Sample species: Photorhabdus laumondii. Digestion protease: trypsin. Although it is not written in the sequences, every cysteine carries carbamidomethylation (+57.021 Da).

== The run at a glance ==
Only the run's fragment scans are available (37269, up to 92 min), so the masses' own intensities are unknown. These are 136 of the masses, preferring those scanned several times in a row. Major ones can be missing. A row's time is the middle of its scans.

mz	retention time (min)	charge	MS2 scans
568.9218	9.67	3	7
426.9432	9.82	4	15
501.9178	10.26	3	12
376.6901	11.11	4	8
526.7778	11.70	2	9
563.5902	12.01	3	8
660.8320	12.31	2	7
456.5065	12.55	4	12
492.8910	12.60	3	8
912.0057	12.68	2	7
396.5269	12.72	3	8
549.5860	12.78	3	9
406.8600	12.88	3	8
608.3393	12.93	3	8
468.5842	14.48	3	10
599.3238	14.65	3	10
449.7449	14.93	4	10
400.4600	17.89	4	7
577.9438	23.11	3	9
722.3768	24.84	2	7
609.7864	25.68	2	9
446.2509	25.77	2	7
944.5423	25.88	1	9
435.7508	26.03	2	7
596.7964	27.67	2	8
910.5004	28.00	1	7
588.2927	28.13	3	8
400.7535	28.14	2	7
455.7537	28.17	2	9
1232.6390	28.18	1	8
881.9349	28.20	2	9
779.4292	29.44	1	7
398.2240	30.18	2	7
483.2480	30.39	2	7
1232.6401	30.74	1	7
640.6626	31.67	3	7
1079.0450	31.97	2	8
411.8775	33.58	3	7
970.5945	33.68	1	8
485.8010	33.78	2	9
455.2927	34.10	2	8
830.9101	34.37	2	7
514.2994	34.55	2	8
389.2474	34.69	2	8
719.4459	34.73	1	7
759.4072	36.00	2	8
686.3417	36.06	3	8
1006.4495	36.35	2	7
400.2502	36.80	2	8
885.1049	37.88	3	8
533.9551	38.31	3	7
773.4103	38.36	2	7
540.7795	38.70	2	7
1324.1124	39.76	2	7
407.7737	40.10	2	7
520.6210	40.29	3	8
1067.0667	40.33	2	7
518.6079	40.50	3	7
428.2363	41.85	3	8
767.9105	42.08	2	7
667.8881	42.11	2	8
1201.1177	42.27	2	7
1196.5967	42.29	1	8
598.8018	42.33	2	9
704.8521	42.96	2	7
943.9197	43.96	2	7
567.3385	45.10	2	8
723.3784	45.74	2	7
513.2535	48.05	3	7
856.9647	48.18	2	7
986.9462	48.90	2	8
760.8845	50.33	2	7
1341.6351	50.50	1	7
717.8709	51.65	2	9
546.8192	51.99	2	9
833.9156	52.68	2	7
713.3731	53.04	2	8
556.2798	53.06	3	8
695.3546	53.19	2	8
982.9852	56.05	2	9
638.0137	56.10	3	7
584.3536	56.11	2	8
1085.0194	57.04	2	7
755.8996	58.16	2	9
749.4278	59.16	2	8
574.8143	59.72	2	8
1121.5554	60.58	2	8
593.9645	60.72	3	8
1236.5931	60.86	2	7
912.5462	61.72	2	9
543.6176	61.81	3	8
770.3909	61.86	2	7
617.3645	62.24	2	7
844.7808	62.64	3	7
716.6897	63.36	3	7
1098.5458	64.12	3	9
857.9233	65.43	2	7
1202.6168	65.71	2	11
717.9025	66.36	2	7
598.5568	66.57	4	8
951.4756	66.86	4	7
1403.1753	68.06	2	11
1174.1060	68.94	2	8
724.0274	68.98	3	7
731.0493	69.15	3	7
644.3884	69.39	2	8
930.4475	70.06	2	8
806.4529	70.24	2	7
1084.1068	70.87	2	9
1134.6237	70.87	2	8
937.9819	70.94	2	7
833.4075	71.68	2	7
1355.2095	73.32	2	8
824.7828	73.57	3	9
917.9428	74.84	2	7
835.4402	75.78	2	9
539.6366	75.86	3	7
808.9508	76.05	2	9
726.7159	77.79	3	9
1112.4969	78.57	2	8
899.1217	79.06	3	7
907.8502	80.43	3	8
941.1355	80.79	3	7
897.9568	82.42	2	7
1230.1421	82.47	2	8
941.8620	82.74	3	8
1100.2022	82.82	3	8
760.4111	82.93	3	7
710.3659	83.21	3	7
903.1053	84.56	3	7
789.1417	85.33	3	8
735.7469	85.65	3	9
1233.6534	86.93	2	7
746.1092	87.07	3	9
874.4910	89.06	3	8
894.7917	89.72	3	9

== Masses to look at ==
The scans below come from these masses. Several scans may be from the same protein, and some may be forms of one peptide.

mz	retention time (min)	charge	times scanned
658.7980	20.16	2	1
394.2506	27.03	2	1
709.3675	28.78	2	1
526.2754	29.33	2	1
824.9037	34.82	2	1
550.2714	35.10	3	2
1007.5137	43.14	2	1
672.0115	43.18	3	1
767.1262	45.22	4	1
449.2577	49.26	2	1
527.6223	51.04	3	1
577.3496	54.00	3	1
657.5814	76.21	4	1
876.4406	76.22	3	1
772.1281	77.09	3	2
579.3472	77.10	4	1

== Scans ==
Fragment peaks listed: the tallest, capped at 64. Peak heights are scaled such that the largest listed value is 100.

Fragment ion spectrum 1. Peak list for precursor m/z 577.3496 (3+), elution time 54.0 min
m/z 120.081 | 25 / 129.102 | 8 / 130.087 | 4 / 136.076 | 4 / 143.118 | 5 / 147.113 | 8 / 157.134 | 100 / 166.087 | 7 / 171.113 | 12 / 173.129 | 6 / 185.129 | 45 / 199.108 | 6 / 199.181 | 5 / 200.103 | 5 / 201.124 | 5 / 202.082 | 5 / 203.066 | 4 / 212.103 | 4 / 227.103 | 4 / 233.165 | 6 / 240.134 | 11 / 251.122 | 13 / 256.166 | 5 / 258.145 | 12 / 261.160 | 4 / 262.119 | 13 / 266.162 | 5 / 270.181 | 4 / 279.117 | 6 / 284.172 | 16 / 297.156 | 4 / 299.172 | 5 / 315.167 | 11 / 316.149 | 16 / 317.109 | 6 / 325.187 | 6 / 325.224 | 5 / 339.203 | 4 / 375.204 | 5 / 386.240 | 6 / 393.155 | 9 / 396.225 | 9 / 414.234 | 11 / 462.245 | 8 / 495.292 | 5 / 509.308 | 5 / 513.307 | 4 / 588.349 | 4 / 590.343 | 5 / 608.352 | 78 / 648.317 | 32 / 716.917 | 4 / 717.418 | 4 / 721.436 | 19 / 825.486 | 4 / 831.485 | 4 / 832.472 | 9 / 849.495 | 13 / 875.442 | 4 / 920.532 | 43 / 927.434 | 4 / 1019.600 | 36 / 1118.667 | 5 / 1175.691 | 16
What each peak is: y(1)-H2O at 129.102, y(1)-NH3 at 130.087, internal-IG-CO at 143.118, y(1) at 147.113, a(2) at 157.134, internal-IG at 171.113, internal-SI-CO at 173.129, b(2) at 185.129, internal-AQ at 200.103, internal-SI at 201.124, internal-PN at 212.103, internal-IGS-H2O at 240.134, internal-GVV at 256.166, internal-IGS at 258.145, y(2)-H2O at 266.162, internal-IGV at 270.181, y(2) at 284.172, internal-VAQ at 299.172, internal-GSIG at 315.167, internal-IPN at 325.187, internal-QIP at 339.203, internal-PNIH at 462.245, y(11)^2+ at 588.349, y(5) at 608.352, y(14)^2+ at 716.917, y(14)^2+ M+1 at 717.418, y(6) at 721.436, y(7)-NH3 at 832.472, y(7) at 849.495, y(8) at 920.532, y(9) at 1019.600, y(10) at 1118.667, y(11) at 1175.691
Call: AIIGSIGVVAQIPNIHK (prob. 0.99)

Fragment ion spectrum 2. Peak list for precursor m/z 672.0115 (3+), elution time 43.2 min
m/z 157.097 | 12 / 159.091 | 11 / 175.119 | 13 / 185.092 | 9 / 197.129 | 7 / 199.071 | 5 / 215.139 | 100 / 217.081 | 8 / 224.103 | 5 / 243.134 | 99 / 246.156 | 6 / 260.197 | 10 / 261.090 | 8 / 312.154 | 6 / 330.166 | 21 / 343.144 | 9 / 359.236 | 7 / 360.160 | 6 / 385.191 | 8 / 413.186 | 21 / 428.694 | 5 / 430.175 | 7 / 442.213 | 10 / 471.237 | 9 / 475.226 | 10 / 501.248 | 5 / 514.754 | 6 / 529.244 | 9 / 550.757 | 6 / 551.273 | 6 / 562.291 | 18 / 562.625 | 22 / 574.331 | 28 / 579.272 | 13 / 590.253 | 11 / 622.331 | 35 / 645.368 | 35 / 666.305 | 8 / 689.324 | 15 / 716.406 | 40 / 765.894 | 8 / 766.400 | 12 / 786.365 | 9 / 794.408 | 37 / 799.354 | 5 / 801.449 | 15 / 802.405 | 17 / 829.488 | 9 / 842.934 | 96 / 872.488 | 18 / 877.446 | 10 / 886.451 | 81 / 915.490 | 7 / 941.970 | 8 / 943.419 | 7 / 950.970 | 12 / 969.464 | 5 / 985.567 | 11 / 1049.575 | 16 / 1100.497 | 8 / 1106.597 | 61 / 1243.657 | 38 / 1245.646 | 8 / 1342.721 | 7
What each peak is: internal-SP-CO at 157.097, y(1) at 175.119, internal-SP at 185.092, internal-ES-H2O at 199.071, a(2) at 215.139, internal-ES at 217.081, b(2) at 243.134, y(2) at 246.156, b(3)-H2O at 312.154, b(3) at 330.166, internal-PGGM at 343.144, internal-PGGMV at 442.213, y(17)^3+ at 562.291, y(17)^3+ M+1 at 562.625, y(5) at 574.331, internal-PGGMVH at 579.272, y(12)^2+ at 622.331, y(6) at 645.368, y(7) at 716.406, y(15)^2+ at 765.894, y(15)^2+ M+1 at 766.400, y(16)^2+ at 794.408, y(8) at 829.488, y(17)^2+ at 842.934, y(18)-H2O^2+ at 877.446, y(18)^2+ at 886.451, y(19)-H2O^2+ at 941.970, y(19)^2+ at 950.970, y(10) at 1049.575, y(11) at 1106.597, y(12) at 1243.657, y(13) at 1342.721
Call: LESPGGMVHGYGLAASQLAR (prob. 0.99)
Further peaks fit a co-eluting peptide: EMVLAGLNSPVSK/2 at m/z 672.86, with b(2) at 261.090, b(3) at 360.160, y(8) at 801.449, y(9) at 872.488, y(10) at 985.567

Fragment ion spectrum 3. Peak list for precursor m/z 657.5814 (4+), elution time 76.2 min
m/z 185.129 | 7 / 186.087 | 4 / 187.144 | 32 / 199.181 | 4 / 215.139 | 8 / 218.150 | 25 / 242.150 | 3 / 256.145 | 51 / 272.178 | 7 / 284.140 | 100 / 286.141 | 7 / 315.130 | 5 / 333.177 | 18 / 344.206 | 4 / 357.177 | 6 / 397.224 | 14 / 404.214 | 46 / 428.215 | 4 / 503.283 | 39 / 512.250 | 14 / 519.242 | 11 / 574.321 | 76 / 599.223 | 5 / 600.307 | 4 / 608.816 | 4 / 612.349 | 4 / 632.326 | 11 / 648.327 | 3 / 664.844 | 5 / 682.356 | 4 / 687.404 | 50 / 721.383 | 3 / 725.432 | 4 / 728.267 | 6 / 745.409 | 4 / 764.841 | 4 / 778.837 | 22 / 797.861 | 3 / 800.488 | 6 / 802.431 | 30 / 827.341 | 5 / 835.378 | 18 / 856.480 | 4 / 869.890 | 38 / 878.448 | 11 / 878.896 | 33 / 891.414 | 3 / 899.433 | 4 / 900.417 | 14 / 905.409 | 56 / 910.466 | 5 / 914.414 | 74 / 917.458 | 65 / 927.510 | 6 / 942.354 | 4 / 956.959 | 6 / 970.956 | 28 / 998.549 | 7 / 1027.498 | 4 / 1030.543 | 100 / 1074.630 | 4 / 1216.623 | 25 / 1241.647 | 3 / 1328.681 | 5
What each peak is: internal-AI at 185.129, y(2) at 218.150, internal-AVA at 242.150, internal-VAD at 286.141, y(3) at 333.177, y(7)^2+ at 344.206, internal-AVAD at 357.177, y(4) at 404.214, y(5) at 503.283, y(6) at 574.321, b(6) at 599.223, y(7) at 687.404, b(7) at 728.267, b(14)^2+ at 778.837, y(8) at 800.488, b(8) at 827.341, b(15)^2+ at 835.378, b(16)-H2O^2+ at 869.890, b(16)^2+ at 878.896, b(17)-H2O^2+ at 905.409, b(17)^2+ at 914.414, b(9) at 942.354, b(18)^2+ at 970.956, b(19)^2+ at 1027.498
Call: GSMDAHEVDSLREEISAILAVADAK (prob. 0.99)

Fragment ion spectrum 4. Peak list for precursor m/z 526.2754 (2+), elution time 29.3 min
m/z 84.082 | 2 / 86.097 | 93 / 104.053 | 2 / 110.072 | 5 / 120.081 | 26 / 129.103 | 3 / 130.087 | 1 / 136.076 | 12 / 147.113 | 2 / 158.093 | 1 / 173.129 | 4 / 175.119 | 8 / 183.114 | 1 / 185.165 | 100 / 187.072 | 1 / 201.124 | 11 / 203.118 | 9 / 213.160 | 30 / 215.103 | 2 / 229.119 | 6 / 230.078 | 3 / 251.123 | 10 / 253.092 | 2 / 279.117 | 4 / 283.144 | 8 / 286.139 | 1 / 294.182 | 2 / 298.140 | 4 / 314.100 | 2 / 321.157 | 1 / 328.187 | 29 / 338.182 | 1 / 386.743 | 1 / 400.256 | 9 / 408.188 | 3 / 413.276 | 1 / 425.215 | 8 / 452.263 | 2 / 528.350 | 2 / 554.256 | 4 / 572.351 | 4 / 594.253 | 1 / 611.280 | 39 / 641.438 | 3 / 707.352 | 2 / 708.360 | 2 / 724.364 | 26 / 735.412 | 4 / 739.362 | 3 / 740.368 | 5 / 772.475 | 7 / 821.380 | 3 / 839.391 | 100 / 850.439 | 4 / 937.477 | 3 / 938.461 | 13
What each peak is: imm(L/I) at 86.097, imm(Y) at 136.076, y(1)-NH3 at 158.093, y(1) at 175.119, a(2) at 185.165, internal-GE at 187.072, b(2) at 213.160, internal-VD at 215.103, internal-DL at 229.119, internal-DLG at 286.139, y(2)-NH3 at 321.157, b(3) at 328.187, y(2) at 338.182, y(3)-NH3 at 408.188, y(3) at 425.215, y(4) at 554.256, y(5)-NH3 at 594.253, y(5) at 611.280, y(6) at 724.364, y(7)-H2O at 821.380, y(7) at 839.391, y(8) at 938.461
Call: LVDLGESYR (prob. 0.99)
Further peaks fit a co-eluting peptide: LSDYGVQLR/2 at m/z 525.78, with b(2) at 201.124, y(5) at 572.351, y(6) at 735.412, y(7) at 850.439, y(8) at 937.477

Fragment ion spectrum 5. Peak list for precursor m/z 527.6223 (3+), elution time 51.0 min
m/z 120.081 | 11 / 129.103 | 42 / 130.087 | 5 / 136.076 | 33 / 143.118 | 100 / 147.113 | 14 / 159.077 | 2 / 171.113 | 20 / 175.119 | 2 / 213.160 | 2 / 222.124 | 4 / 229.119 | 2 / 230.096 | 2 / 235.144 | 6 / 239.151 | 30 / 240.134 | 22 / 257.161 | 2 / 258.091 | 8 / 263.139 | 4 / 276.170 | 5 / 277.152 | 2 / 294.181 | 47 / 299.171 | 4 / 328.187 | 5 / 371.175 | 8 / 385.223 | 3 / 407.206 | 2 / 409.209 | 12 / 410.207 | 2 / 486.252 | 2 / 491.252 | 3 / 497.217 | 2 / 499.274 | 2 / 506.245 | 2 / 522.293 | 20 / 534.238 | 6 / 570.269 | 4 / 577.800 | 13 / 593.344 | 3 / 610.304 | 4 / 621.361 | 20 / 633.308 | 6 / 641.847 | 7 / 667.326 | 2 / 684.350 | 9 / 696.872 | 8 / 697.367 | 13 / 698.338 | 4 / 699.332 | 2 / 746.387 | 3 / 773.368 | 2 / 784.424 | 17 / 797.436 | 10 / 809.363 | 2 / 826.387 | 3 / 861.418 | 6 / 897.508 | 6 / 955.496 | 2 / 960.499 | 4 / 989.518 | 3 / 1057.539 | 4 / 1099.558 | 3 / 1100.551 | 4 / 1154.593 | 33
What each peak is: imm(F) at 120.081, y(1)-H2O at 129.103, y(1)-NH3 at 130.087, imm(Y) at 136.076, a(2) at 143.118, y(1) at 147.113, b(2) at 171.113, internal-VL at 213.160, internal-LD at 229.119, internal-PC-CO at 230.096, internal-YV-CO at 235.144, internal-QK at 257.161, internal-PC at 258.091, internal-YV at 263.139, y(2)-H2O at 276.170, y(2)-NH3 at 277.152, y(2) at 294.181, b(3) at 299.171, internal-VLD at 328.187, internal-PCL at 371.175, y(3) at 409.209, y(3) M+1 at 410.207, internal-YVLD at 491.252, internal-KPCL at 499.274, y(4) at 522.293, internal-PCLY at 534.238, y(9)^2+ at 577.800, y(5) at 621.361, internal-PCLYV at 633.308, y(10)^2+ at 641.847, b(6)-NH3 at 667.326, b(6) at 684.350, y(11)-H2O^2+ at 696.872, y(11)-NH3^2+ at 697.367, internal-PCLYVL at 746.387, y(6) at 784.424, b(7) at 797.436, y(7) at 897.508, b(8) at 960.499, y(8) at 1057.539, y(9) at 1154.593
Call: GLQKPCLYVLDFK (prob. 0.99)

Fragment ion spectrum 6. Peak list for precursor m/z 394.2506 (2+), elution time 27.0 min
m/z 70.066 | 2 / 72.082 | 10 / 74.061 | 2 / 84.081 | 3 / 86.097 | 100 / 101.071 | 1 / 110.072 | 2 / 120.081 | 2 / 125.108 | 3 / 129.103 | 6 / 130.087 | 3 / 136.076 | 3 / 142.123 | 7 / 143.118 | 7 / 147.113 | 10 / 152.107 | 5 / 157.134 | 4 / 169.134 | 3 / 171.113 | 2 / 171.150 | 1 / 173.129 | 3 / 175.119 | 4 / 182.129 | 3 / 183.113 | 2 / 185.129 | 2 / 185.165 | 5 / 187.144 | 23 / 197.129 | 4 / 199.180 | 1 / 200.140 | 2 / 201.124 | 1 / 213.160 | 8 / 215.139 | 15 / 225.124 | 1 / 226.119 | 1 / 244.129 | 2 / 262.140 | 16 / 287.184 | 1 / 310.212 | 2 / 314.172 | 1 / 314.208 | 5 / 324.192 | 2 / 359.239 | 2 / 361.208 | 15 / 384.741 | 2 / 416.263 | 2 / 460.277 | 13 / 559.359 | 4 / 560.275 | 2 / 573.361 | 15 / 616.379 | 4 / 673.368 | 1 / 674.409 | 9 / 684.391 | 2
What each peak is: imm(V) at 72.082, imm(T) at 74.061, imm(K-NH3) at 84.081, imm(L/I) at 86.097, y(1)-H2O at 129.103, y(1)-NH3 at 130.087, y(1) at 147.113, internal-IV-CO at 185.165, a(2) at 187.144, b(2)-H2O at 197.129, internal-IV at 213.160, b(2) at 215.139, y(2)-H2O at 244.129, y(2) at 262.140, y(5)^2+ at 287.184, b(3)-H2O at 310.212, internal-VVD at 314.172, internal-TIV at 314.208, y(3) at 361.208, y(4) at 460.277, y(5) at 573.361, y(6) at 674.409
Call: LTIVVDK (prob. 0.99)

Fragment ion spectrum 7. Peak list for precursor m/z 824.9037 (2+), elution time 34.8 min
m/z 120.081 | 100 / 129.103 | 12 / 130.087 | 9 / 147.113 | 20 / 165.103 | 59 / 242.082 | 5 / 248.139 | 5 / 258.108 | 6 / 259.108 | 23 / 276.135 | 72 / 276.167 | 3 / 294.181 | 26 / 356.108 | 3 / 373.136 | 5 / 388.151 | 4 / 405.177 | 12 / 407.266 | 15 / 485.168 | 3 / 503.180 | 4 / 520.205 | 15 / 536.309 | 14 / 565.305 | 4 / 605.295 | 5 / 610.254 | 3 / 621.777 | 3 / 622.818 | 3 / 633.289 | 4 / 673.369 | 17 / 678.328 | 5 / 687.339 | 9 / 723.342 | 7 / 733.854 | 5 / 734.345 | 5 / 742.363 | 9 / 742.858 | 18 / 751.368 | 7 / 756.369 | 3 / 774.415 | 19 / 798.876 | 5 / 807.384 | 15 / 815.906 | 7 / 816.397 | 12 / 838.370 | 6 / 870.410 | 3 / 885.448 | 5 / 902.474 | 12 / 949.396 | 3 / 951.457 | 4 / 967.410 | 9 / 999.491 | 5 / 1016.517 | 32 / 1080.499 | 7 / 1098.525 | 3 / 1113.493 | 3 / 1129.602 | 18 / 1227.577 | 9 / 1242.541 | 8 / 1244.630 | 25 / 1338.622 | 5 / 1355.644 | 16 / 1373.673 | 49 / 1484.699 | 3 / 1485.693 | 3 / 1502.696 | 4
What each peak is: imm(F) at 120.081, y(1)-H2O at 129.103, y(1)-NH3 at 130.087, y(1) at 147.113, a(2) at 248.139, internal-QE at 258.108, b(2)-NH3 at 259.108, b(2) at 276.135, y(2)-H2O at 276.167, y(2) at 294.181, internal-QED at 373.136, b(3)-NH3 at 388.151, b(3) at 405.177, y(3) at 407.266, b(4)-NH3 at 503.180, b(4) at 520.205, y(4) at 536.309, y(9)^2+ at 565.305, a(5) at 605.295, b(10)^2+ at 621.777, y(10)^2+ at 622.818, b(5) at 633.289, y(5) at 673.369, y(11)^2+ at 687.339, y(12)-H2O^2+ at 742.363, y(12)^2+ at 751.368, y(6) at 774.415, p-NH3^2+ at 816.397, y(7)-NH3 at 885.448, y(7) at 902.474, y(8)-NH3 at 999.491, y(8) at 1016.517, b(9) at 1113.493, y(9) at 1129.602, b(10) at 1242.541, y(10) at 1244.630, y(11) at 1373.673, b(12) at 1502.696
Call: FQEDLNQTHELFK (prob. 0.99)

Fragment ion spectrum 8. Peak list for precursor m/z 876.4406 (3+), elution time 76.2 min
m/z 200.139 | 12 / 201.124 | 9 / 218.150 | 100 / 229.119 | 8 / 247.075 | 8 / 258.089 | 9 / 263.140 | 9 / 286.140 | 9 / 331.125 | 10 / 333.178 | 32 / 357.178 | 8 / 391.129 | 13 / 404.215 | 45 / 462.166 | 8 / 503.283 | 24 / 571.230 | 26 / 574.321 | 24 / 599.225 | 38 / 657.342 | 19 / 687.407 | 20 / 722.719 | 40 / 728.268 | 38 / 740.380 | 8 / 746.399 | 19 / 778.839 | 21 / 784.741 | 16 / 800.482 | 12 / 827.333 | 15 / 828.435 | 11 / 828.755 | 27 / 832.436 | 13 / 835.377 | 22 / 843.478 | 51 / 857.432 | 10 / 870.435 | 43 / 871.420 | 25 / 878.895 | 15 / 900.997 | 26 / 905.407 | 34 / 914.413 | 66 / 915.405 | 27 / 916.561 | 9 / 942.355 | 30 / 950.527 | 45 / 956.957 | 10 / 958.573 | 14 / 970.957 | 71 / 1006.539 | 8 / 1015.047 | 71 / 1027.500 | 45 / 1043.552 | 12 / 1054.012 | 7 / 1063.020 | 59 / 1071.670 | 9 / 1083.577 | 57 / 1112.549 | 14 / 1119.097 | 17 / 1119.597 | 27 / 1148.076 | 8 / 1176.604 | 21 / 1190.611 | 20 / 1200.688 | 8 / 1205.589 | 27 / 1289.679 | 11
The same neutral mass as scan 3, in a different charge state and at about the same time. The peaks in common include that scan's b(19)^2+, y(2), y(3), y(4), y(5), y(6), y(7) and y(8).
What each peak is: y(2)-H2O at 200.139, y(2)-NH3 at 201.124, y(2) at 218.150, internal-EV at 229.119, internal-MD at 247.075, b(3)-H2O at 258.089, internal-VAD at 286.140, y(3) at 333.178, internal-AVAD at 357.178, b(4) at 391.129, y(4) at 404.215, b(5) at 462.166, y(5) at 503.283, a(6) at 571.230, y(6) at 574.321, b(6) at 599.225, y(7) at 687.407, b(7) at 728.268, b(14)^2+ at 778.839, y(22)^3+ at 784.741, y(8) at 800.482, b(8) at 827.333, b(15)^2+ at 835.377, y(16)^2+ at 843.478, y(24)^3+ at 857.432, p-H2O^3+ at 870.435, b(16)^2+ at 878.895, y(17)^2+ at 900.997, b(17)-H2O^2+ at 905.407, b(17)^2+ at 914.413, b(9) at 942.355, y(18)^2+ at 950.527, b(18)^2+ at 970.957, y(19)-NH3^2+ at 1006.539, y(19)^2+ at 1015.047, b(19)^2+ at 1027.500, b(20)-H2O^2+ at 1054.012, b(20)^2+ at 1063.020, y(20)^2+ at 1083.577, b(21)^2+ at 1112.549, y(21)^2+ at 1119.097, y(21)^2+ M+1 at 1119.597, b(22)^2+ at 1148.076, y(22)^2+ at 1176.604, y(12) at 1200.688, b(23)^2+ at 1205.589
Call: GSMDAHEVDSLREEISAILAVADAK (prob. 0.99)

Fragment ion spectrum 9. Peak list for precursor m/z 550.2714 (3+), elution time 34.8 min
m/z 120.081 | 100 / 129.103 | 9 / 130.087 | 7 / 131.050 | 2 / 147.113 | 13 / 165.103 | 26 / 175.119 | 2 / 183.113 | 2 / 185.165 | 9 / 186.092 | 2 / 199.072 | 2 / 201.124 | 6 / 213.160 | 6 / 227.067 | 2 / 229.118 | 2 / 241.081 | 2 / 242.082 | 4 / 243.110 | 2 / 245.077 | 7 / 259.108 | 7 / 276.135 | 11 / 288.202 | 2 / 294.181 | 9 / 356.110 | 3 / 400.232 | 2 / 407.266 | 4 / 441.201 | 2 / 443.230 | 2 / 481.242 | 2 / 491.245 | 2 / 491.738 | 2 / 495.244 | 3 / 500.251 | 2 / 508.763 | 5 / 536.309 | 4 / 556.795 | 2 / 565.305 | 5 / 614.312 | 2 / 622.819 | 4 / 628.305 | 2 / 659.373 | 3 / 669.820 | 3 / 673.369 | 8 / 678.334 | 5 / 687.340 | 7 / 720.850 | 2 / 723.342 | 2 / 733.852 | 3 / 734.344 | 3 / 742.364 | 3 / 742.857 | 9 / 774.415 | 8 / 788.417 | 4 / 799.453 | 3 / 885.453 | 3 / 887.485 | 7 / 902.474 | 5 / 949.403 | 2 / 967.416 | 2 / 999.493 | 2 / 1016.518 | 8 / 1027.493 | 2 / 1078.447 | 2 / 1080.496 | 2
The same neutral mass as scan 7, at another charge and at about the same time. Shared peaks include that scan's y(4), y(5), y(6), y(7), y(8), y(9)^2+, y(10)^2+ and y(11)^2+.
What each peak is: imm(F) at 120.081, y(1)-H2O at 129.103, y(1)-NH3 at 130.087, y(1) at 147.113, internal-DL-CO at 201.124, internal-ED-H2O at 227.067, internal-DL at 229.118, internal-NQ at 243.110, internal-ED at 245.077, b(2)-NH3 at 259.108, b(2) at 276.135, y(2) at 294.181, y(3) at 407.266, y(7)-NH3^2+ at 443.230, internal-THEL at 481.242, y(8)-NH3^2+ at 500.251, y(8)^2+ at 508.763, y(4) at 536.309, y(9)-NH3^2+ at 556.795, y(9)^2+ at 565.305, y(10)^2+ at 622.819, y(5) at 673.369, y(11)^2+ at 687.340, y(12)-H2O^2+ at 742.364, y(6) at 774.415, y(7)-NH3 at 885.453, y(7) at 902.474, y(8)-NH3 at 999.493, y(8) at 1016.518
Call: FQEDLNQTHELFK (prob. 0.99)

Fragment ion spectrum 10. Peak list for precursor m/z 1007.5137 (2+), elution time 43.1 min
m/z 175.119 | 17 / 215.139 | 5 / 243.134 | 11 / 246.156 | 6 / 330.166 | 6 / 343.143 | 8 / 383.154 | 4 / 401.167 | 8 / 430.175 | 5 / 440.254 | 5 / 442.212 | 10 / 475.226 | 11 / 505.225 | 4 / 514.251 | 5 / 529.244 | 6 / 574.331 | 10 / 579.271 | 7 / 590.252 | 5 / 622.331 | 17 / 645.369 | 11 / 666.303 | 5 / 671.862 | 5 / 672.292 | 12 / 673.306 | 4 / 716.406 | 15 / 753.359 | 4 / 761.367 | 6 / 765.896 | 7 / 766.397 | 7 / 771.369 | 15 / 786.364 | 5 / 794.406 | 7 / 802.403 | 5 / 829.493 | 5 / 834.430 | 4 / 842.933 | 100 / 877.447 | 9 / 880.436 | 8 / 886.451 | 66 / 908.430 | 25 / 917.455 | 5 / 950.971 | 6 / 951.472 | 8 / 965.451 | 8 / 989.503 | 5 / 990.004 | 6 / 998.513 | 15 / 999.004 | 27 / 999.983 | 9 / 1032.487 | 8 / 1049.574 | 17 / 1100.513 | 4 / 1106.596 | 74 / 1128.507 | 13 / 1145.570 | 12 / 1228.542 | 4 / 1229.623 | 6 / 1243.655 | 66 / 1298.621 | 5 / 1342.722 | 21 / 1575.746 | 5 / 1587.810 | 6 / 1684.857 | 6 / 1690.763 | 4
Same neutral mass as scan 2, in a different charge state and at about the same time. Recurring here: that scan's y(12), y(12)^2+, y(13), y(15)^2+, y(16)^2+, y(17)^2+, y(18)^2+ and y(19)^2+.
What each peak is: y(1) at 175.119, a(2) at 215.139, b(2) at 243.134, y(2) at 246.156, b(3) at 330.166, internal-PGGM at 343.143, internal-PGGMV at 442.212, y(5) at 574.331, internal-PGGMVH at 579.271, y(12)^2+ at 622.331, y(6) at 645.369, y(13)^2+ at 671.862, y(7) at 716.406, b(8)-H2O at 753.359, y(15)^2+ at 765.896, y(15)^2+ M+1 at 766.397, b(8) at 771.369, y(16)^2+ at 794.406, y(8) at 829.493, y(17)^2+ at 842.933, y(18)-H2O^2+ at 877.447, a(9) at 880.436, y(18)^2+ at 886.451, b(9) at 908.430, y(19)^2+ at 950.971, y(19)^2+ M+1 at 951.472, b(10) at 965.451, p-H2O^2+ at 998.513, p-NH3^2+ at 999.004, y(10) at 1049.574, a(11) at 1100.513, y(11) at 1106.596, b(11) at 1128.507, y(12) at 1243.655, b(13) at 1298.621, y(13) at 1342.722, y(16) at 1587.810, y(17) at 1684.857
Call: LESPGGMVHGYGLAASQLAR (prob. 0.99)

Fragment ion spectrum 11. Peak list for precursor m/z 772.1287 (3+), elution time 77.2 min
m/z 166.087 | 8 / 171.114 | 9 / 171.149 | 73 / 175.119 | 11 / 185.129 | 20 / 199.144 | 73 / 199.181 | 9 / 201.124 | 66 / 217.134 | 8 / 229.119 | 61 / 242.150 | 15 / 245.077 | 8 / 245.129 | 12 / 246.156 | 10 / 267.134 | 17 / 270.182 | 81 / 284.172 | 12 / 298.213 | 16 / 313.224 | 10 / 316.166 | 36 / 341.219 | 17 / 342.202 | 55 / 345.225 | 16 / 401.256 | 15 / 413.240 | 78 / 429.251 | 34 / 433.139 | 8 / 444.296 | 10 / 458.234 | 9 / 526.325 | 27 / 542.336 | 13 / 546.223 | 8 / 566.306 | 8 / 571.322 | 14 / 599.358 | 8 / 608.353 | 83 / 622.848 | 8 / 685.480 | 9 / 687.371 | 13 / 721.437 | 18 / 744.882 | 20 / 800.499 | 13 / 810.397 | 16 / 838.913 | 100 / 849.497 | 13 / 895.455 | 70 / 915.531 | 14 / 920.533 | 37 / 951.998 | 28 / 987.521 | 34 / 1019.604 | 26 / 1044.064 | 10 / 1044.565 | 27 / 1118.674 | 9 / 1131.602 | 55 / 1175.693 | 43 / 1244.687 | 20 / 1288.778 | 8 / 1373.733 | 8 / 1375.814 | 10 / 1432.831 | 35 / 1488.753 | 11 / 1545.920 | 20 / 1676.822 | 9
Compared with scan 1, this peptide measures about 584.34 Da heavier. The peaks in common include scan 1's y(2), y(5), y(6), y(7), y(8), y(9), y(10) and y(11).
What each peak is: a(2) at 171.149, b(2) at 199.144, internal-VAA at 242.150, b(3) at 270.182, y(2) at 284.172, internal-AII at 298.213, a(4) at 313.224, internal-APF at 316.166, b(4) at 341.219, internal-PFAI at 429.251, internal-PFAII at 542.336, internal-PFAIIG at 599.358, y(5) at 608.353, y(6) at 721.437, y(7) at 849.497, y(8) at 920.533, y(9) at 1019.604, y(10) at 1118.674, y(11) at 1175.693, y(12) at 1288.778, y(13) at 1375.814, y(14) at 1432.831, y(15) at 1545.920
Call: VVAAPFAIIGSIGVVAQIPNIHK (prob. 0.99)

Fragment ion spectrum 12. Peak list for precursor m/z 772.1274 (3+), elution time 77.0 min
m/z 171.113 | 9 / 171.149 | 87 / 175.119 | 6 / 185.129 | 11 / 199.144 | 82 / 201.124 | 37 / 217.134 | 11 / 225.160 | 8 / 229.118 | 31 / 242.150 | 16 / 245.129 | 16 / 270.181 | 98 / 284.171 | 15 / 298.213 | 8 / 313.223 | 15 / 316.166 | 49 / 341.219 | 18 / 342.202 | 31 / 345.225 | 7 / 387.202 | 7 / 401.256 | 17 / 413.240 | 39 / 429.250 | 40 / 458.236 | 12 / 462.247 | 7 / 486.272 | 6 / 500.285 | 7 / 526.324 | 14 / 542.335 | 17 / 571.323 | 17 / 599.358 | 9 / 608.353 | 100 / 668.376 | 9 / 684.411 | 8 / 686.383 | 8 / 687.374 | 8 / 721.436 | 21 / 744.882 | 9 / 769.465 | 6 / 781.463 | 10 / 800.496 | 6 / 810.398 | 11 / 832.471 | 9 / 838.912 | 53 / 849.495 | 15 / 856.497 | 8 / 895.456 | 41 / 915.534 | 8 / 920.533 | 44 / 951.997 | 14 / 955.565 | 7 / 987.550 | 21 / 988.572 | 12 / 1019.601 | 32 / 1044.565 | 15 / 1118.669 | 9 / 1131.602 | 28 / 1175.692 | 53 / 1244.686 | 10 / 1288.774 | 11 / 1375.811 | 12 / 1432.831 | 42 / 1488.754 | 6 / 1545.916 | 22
Same precursor as scan 11 and at about the same time. Recurring here: that scan's y(8), y(9), y(10), y(11), y(12), y(13), y(14) and y(15).
What each peak is: internal-VA at 171.113, a(2) at 171.149, internal-AI at 185.129, b(2) at 199.144, internal-SI at 201.124, internal-PF-CO at 217.134, internal-QI at 242.150, internal-PF at 245.129, b(3) at 270.181, y(2) at 284.171, internal-AII at 298.213, a(4) at 313.223, internal-APF at 316.166, b(4) at 341.219, internal-AAPF at 387.202, internal-PFAI at 429.250, internal-PNIH at 462.247, internal-PFAII at 542.335, internal-PFAIIG at 599.358, y(5) at 608.353, y(6) at 721.436, b(8) at 769.465, y(7)-NH3 at 832.471, y(7) at 849.495, y(8) at 920.533, y(9) at 1019.601, y(10) at 1118.669, y(11) at 1175.692, y(12) at 1288.774, y(13) at 1375.811, y(14) at 1432.831, y(15) at 1545.916
Call: VVAAPFAIIGSIGVVAQIPNIHK (prob. 0.99)

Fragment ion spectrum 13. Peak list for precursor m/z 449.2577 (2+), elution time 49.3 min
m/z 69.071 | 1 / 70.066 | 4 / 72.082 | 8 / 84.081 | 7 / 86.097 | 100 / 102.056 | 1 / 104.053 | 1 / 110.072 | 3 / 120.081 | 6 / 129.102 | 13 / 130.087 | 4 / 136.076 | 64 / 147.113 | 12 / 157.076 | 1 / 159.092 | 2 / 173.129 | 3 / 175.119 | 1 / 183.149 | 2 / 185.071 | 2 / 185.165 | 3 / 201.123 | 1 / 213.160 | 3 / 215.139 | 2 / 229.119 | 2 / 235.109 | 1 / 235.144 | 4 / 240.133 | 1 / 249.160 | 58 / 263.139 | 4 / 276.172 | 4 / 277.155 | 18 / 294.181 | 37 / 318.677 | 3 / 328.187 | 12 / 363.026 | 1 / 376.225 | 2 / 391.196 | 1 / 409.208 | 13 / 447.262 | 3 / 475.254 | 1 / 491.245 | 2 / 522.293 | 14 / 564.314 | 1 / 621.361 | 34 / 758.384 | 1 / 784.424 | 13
Compared with scan 5, the neutral mass is about 683.34 Da lighter. The peaks in common include scan 5's y(1), y(2), y(3), y(4), y(5) and y(6). Shifted by that mass: that scan's b(8) to 277.155 (b(2) here).
What each peak is: imm(V) at 72.082, imm(K-NH3) at 84.081, imm(L/I) at 86.097, imm(F) at 120.081, y(1)-H2O at 129.102, y(1)-NH3 at 130.087, imm(Y) at 136.076, y(1) at 147.113, internal-VL-CO at 185.165, internal-LD-CO at 201.123, internal-VL at 213.160, internal-LD at 229.119, internal-YV-CO at 235.144, a(2) at 249.160, internal-YV at 263.139, y(2)-H2O at 276.172, b(2) at 277.155, y(2) at 294.181, internal-VLD at 328.187, b(3) at 376.225, y(3)-H2O at 391.196, y(3) at 409.208, internal-VLDF at 475.254, internal-YVLD at 491.245, y(4) at 522.293, y(5) at 621.361, y(6) at 784.424
Call: LYVLDFK (prob. 0.99)

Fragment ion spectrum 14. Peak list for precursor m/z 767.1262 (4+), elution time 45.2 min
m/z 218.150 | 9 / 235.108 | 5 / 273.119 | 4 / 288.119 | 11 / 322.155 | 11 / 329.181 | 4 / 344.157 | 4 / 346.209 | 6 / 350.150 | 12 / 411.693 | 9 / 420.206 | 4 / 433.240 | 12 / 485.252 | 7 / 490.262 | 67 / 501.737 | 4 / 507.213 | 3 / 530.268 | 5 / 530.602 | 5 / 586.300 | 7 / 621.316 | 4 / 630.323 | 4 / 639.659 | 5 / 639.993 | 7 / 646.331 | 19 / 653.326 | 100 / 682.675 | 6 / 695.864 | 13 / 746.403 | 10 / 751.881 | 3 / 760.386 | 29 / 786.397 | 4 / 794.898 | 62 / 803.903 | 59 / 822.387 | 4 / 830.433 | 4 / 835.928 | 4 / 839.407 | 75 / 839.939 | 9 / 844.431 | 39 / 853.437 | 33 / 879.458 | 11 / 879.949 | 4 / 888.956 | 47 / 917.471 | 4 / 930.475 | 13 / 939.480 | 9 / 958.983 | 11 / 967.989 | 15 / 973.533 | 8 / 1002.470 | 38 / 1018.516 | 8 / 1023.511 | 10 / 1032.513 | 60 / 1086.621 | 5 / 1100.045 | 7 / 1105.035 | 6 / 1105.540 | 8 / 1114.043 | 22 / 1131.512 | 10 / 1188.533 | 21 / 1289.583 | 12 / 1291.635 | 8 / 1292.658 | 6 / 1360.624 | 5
What each peak is: y(2) at 218.150, b(2) at 235.108, internal-GSQ at 273.119, internal-TGE at 288.119, internal-YW-CO at 322.155, y(3)-NH3 at 329.181, internal-GSQA at 344.157, y(3) at 346.209, internal-YW at 350.150, y(7)-NH3^2+ at 411.693, y(7)^2+ at 420.206, y(4) at 433.240, b(4) at 485.252, y(5) at 490.262, y(8)^2+ at 501.737, b(5) at 586.300, b(11)^2+ at 646.331, y(6) at 653.326, b(12)^2+ at 695.864, b(13)-NH3^2+ at 751.881, b(13)^2+ at 760.386, b(14)-H2O^2+ at 794.898, b(14)^2+ at 803.903, y(7) at 839.407, b(15)-H2O^2+ at 844.431, b(15)^2+ at 853.437, b(7) at 879.458, b(16)-H2O^2+ at 879.949, b(16)^2+ at 888.956, b(17)-H2O^2+ at 930.475, b(17)^2+ at 939.480, b(18)-H2O^2+ at 958.983, b(18)^2+ at 967.989, y(8) at 1002.470, b(19)-H2O^2+ at 1023.511, b(19)^2+ at 1032.513, b(20)-H2O^2+ at 1105.035, b(20)-NH3^2+ at 1105.540, b(20)^2+ at 1114.043, y(9) at 1131.512, y(10) at 1188.533, y(11) at 1289.583, y(12) at 1360.624
Call: SFIHTHRPSLDVESVATGEYWYGSQAK (prob. 0.99)

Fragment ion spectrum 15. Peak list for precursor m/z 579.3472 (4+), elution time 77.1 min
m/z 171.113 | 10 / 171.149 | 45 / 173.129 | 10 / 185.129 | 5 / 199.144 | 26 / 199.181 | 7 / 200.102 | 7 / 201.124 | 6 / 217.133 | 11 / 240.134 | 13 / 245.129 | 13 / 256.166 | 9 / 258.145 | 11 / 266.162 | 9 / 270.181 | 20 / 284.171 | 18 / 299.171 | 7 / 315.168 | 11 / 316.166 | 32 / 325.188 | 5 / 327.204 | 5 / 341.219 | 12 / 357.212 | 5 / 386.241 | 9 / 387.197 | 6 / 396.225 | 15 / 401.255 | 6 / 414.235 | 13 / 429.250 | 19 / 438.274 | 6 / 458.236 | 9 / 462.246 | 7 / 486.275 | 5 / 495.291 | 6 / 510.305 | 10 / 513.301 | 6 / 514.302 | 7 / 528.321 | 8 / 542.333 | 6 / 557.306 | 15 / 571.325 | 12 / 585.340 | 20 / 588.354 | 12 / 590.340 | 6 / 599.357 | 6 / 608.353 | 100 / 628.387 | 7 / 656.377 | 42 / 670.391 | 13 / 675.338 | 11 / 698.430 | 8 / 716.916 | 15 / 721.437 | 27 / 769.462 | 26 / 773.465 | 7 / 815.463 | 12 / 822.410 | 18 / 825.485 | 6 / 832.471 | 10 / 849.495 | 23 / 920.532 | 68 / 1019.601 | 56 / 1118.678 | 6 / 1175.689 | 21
The same neutral mass as scan 12, in a different charge state and at about the same time. The peaks in common include that scan's y(2), y(5), y(6), y(7), y(8), y(9), y(10) and y(11).
What each peak is: internal-VA at 171.113, a(2) at 171.149, internal-SI-CO at 173.129, internal-AI at 185.129, b(2) at 199.144, internal-AQ at 200.102, internal-SI at 201.124, internal-PF-CO at 217.133, internal-AAP at 240.134, internal-PF at 245.129, internal-GVV at 256.166, internal-IGS at 258.145, y(2)-H2O at 266.162, b(3) at 270.181, y(2) at 284.171, internal-VAQ at 299.171, internal-GSIG at 315.168, internal-APF at 316.166, internal-IPN at 325.188, internal-GVVA at 327.204, b(4) at 341.219, internal-SIGV at 357.212, internal-AAPF at 387.197, internal-PFAI at 429.250, b(5) at 438.274, internal-PNIH at 462.246, y(9)^2+ at 510.305, internal-PFAII at 542.333, b(6) at 585.340, y(11)^2+ at 588.354, internal-PFAIIG at 599.357, y(5) at 608.353, a(7) at 628.387, b(7) at 656.377, y(14)^2+ at 716.916, y(6) at 721.437, b(8) at 769.462, y(15)^2+ at 773.465, y(7)-NH3 at 832.471, y(7) at 849.495, y(8) at 920.532, y(9) at 1019.601, y(10) at 1118.678, y(11) at 1175.689
Call: VVAAPFAIIGSIGVVAQIPNIHK (prob. 0.99)

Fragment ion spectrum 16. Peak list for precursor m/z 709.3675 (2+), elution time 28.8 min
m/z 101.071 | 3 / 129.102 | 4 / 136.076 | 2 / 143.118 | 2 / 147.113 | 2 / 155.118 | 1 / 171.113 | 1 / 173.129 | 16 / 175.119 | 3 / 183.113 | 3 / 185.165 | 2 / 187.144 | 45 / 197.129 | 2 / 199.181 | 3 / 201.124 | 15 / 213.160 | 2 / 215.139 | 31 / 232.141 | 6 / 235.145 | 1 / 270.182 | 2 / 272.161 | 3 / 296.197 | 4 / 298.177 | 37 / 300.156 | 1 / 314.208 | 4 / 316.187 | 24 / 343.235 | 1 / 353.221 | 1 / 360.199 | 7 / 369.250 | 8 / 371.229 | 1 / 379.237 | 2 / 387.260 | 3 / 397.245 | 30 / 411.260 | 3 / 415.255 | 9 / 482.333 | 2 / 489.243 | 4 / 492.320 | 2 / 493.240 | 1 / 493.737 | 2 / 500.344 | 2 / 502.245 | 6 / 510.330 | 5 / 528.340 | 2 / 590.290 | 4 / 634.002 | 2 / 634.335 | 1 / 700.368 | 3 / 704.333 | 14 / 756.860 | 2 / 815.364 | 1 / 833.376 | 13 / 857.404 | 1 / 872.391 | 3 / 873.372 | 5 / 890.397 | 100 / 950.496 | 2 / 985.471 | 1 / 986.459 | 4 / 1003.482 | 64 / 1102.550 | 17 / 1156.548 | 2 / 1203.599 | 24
What each peak is: imm(Q) at 101.071, internal-LG-CO at 143.118, internal-LG at 171.113, internal-TV-CO at 173.129, y(1) at 175.119, internal-TV-H2O at 183.113, internal-VL-CO at 185.165, a(2) at 187.144, b(2)-H2O at 197.129, internal-TV at 201.124, internal-VL at 213.160, b(2) at 215.139, y(2) at 232.141, internal-VLG at 270.182, internal-LTV-H2O at 296.197, b(3)-H2O at 298.177, internal-LGE at 300.156, internal-LTV at 314.208, b(3) at 316.187, y(3) at 360.199, internal-TVLG at 371.229, a(4) at 387.260, b(4)-H2O at 397.245, b(4) at 415.255, y(4) at 489.243, y(9)-H2O^2+ at 493.240, a(5) at 500.344, y(9)^2+ at 502.245, b(5)-H2O at 510.330, b(5) at 528.340, y(5) at 590.290, p-H2O^2+ at 700.368, y(6) at 704.333, y(7)-H2O at 815.364, y(7) at 833.376, y(8)-H2O at 872.391, y(8)-NH3 at 873.372, y(8) at 890.397, y(9)-H2O at 985.471, y(9)-NH3 at 986.459, y(9) at 1003.482, y(10) at 1102.550, y(11) at 1203.599
Call: TLTVLGENTEQGR (prob. 0.99)

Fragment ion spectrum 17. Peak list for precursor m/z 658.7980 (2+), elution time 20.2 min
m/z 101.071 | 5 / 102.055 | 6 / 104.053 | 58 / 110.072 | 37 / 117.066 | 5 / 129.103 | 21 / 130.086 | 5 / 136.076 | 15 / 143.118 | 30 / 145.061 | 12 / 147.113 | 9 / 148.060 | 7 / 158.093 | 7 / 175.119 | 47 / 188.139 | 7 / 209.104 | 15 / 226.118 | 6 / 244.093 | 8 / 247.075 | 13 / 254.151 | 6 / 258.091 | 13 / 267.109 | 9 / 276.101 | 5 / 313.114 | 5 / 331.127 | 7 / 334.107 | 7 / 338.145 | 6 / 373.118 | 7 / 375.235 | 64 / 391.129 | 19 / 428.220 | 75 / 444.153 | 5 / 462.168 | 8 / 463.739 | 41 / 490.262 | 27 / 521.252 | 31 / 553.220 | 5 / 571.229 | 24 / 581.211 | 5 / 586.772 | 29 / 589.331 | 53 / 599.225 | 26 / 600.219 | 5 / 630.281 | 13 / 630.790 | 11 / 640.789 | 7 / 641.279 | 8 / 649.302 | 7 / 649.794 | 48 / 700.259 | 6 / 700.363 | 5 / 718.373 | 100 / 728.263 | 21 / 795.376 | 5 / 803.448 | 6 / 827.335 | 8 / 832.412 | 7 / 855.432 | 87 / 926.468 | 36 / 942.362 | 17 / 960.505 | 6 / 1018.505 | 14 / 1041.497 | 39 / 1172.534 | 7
Compared with scan 3, this peptide measures about 1310.72 Da lighter. Recurring here: that scan's b(6), b(7), b(8) and b(9).
What each peak is: imm(E) at 102.055, imm(M) at 104.053, imm(H) at 110.072, a(2) at 117.066, b(2) at 145.061, y(1)-NH3 at 158.093, y(1) at 175.119, internal-AH at 209.104, internal-MD at 247.075, b(3)-H2O at 258.091, internal-HE at 267.109, b(3) at 276.101, internal-SMD at 334.107, internal-AHE at 338.145, b(4)-H2O at 373.118, y(3) at 375.235, b(4) at 391.129, y(7)^2+ at 428.220, b(5)-H2O at 444.153, b(5) at 462.168, y(8)^2+ at 463.739, y(4) at 490.262, y(9)^2+ at 521.252, a(6) at 571.229, b(6)-H2O at 581.211, y(10)^2+ at 586.772, y(5) at 589.331, b(6) at 599.225, b(6) M+1 at 600.219, p-H2O^2+ at 649.794, y(6)-H2O at 700.363, y(6) at 718.373, b(7) at 728.263, b(8) at 827.335, y(7) at 855.432, y(8) at 926.468, b(9) at 942.362, y(9) at 1041.497, y(10) at 1172.534
Call: GSMDAHEVDSLR (prob. 0.99)

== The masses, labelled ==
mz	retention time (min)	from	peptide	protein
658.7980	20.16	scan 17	GSMDAHEVDSLR	sohB
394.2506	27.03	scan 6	LTIVVDK	sohB
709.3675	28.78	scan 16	TLTVLGENTEQGR	sohB
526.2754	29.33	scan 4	LVDLGESYR	sohB
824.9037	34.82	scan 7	FQEDLNQTHELFK	sohB
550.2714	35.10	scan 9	FQEDLNQTHELFK	sohB
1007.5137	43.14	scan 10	LESPGGMVHGYGLAASQLAR	sohB
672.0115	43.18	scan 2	LESPGGMVHGYGLAASQLAR	sohB
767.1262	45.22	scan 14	SFIHTHRPSLDVESVATGEYWYGSQAK	sohB
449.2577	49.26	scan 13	LYVLDFK	sohB
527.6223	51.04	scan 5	GLQKPCLYVLDFK	sohB
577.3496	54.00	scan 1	AIIGSIGVVAQIPNIHK	sohB
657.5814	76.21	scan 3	GSMDAHEVDSLREEISAILAVADAK	sohB
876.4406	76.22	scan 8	GSMDAHEVDSLREEISAILAVADAK	sohB
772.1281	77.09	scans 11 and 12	VVAAPFAIIGSIGVVAQIPNIHK	sohB
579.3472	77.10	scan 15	VVAAPFAIIGSIGVVAQIPNIHK	sohB

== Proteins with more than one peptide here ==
- Scans 1, 2, 3, 4, 5, 6, 7, 8, 9, 10, 11, 12, 13, 14, 15, 16 and 17: 12 peptides of Protease SohB (sohB, A0A6L9JRQ3). These scans cover residues 44-52, 96-133, 140-159, 167-173, 189-211, 231-243 and 246-285 of its 348 residues.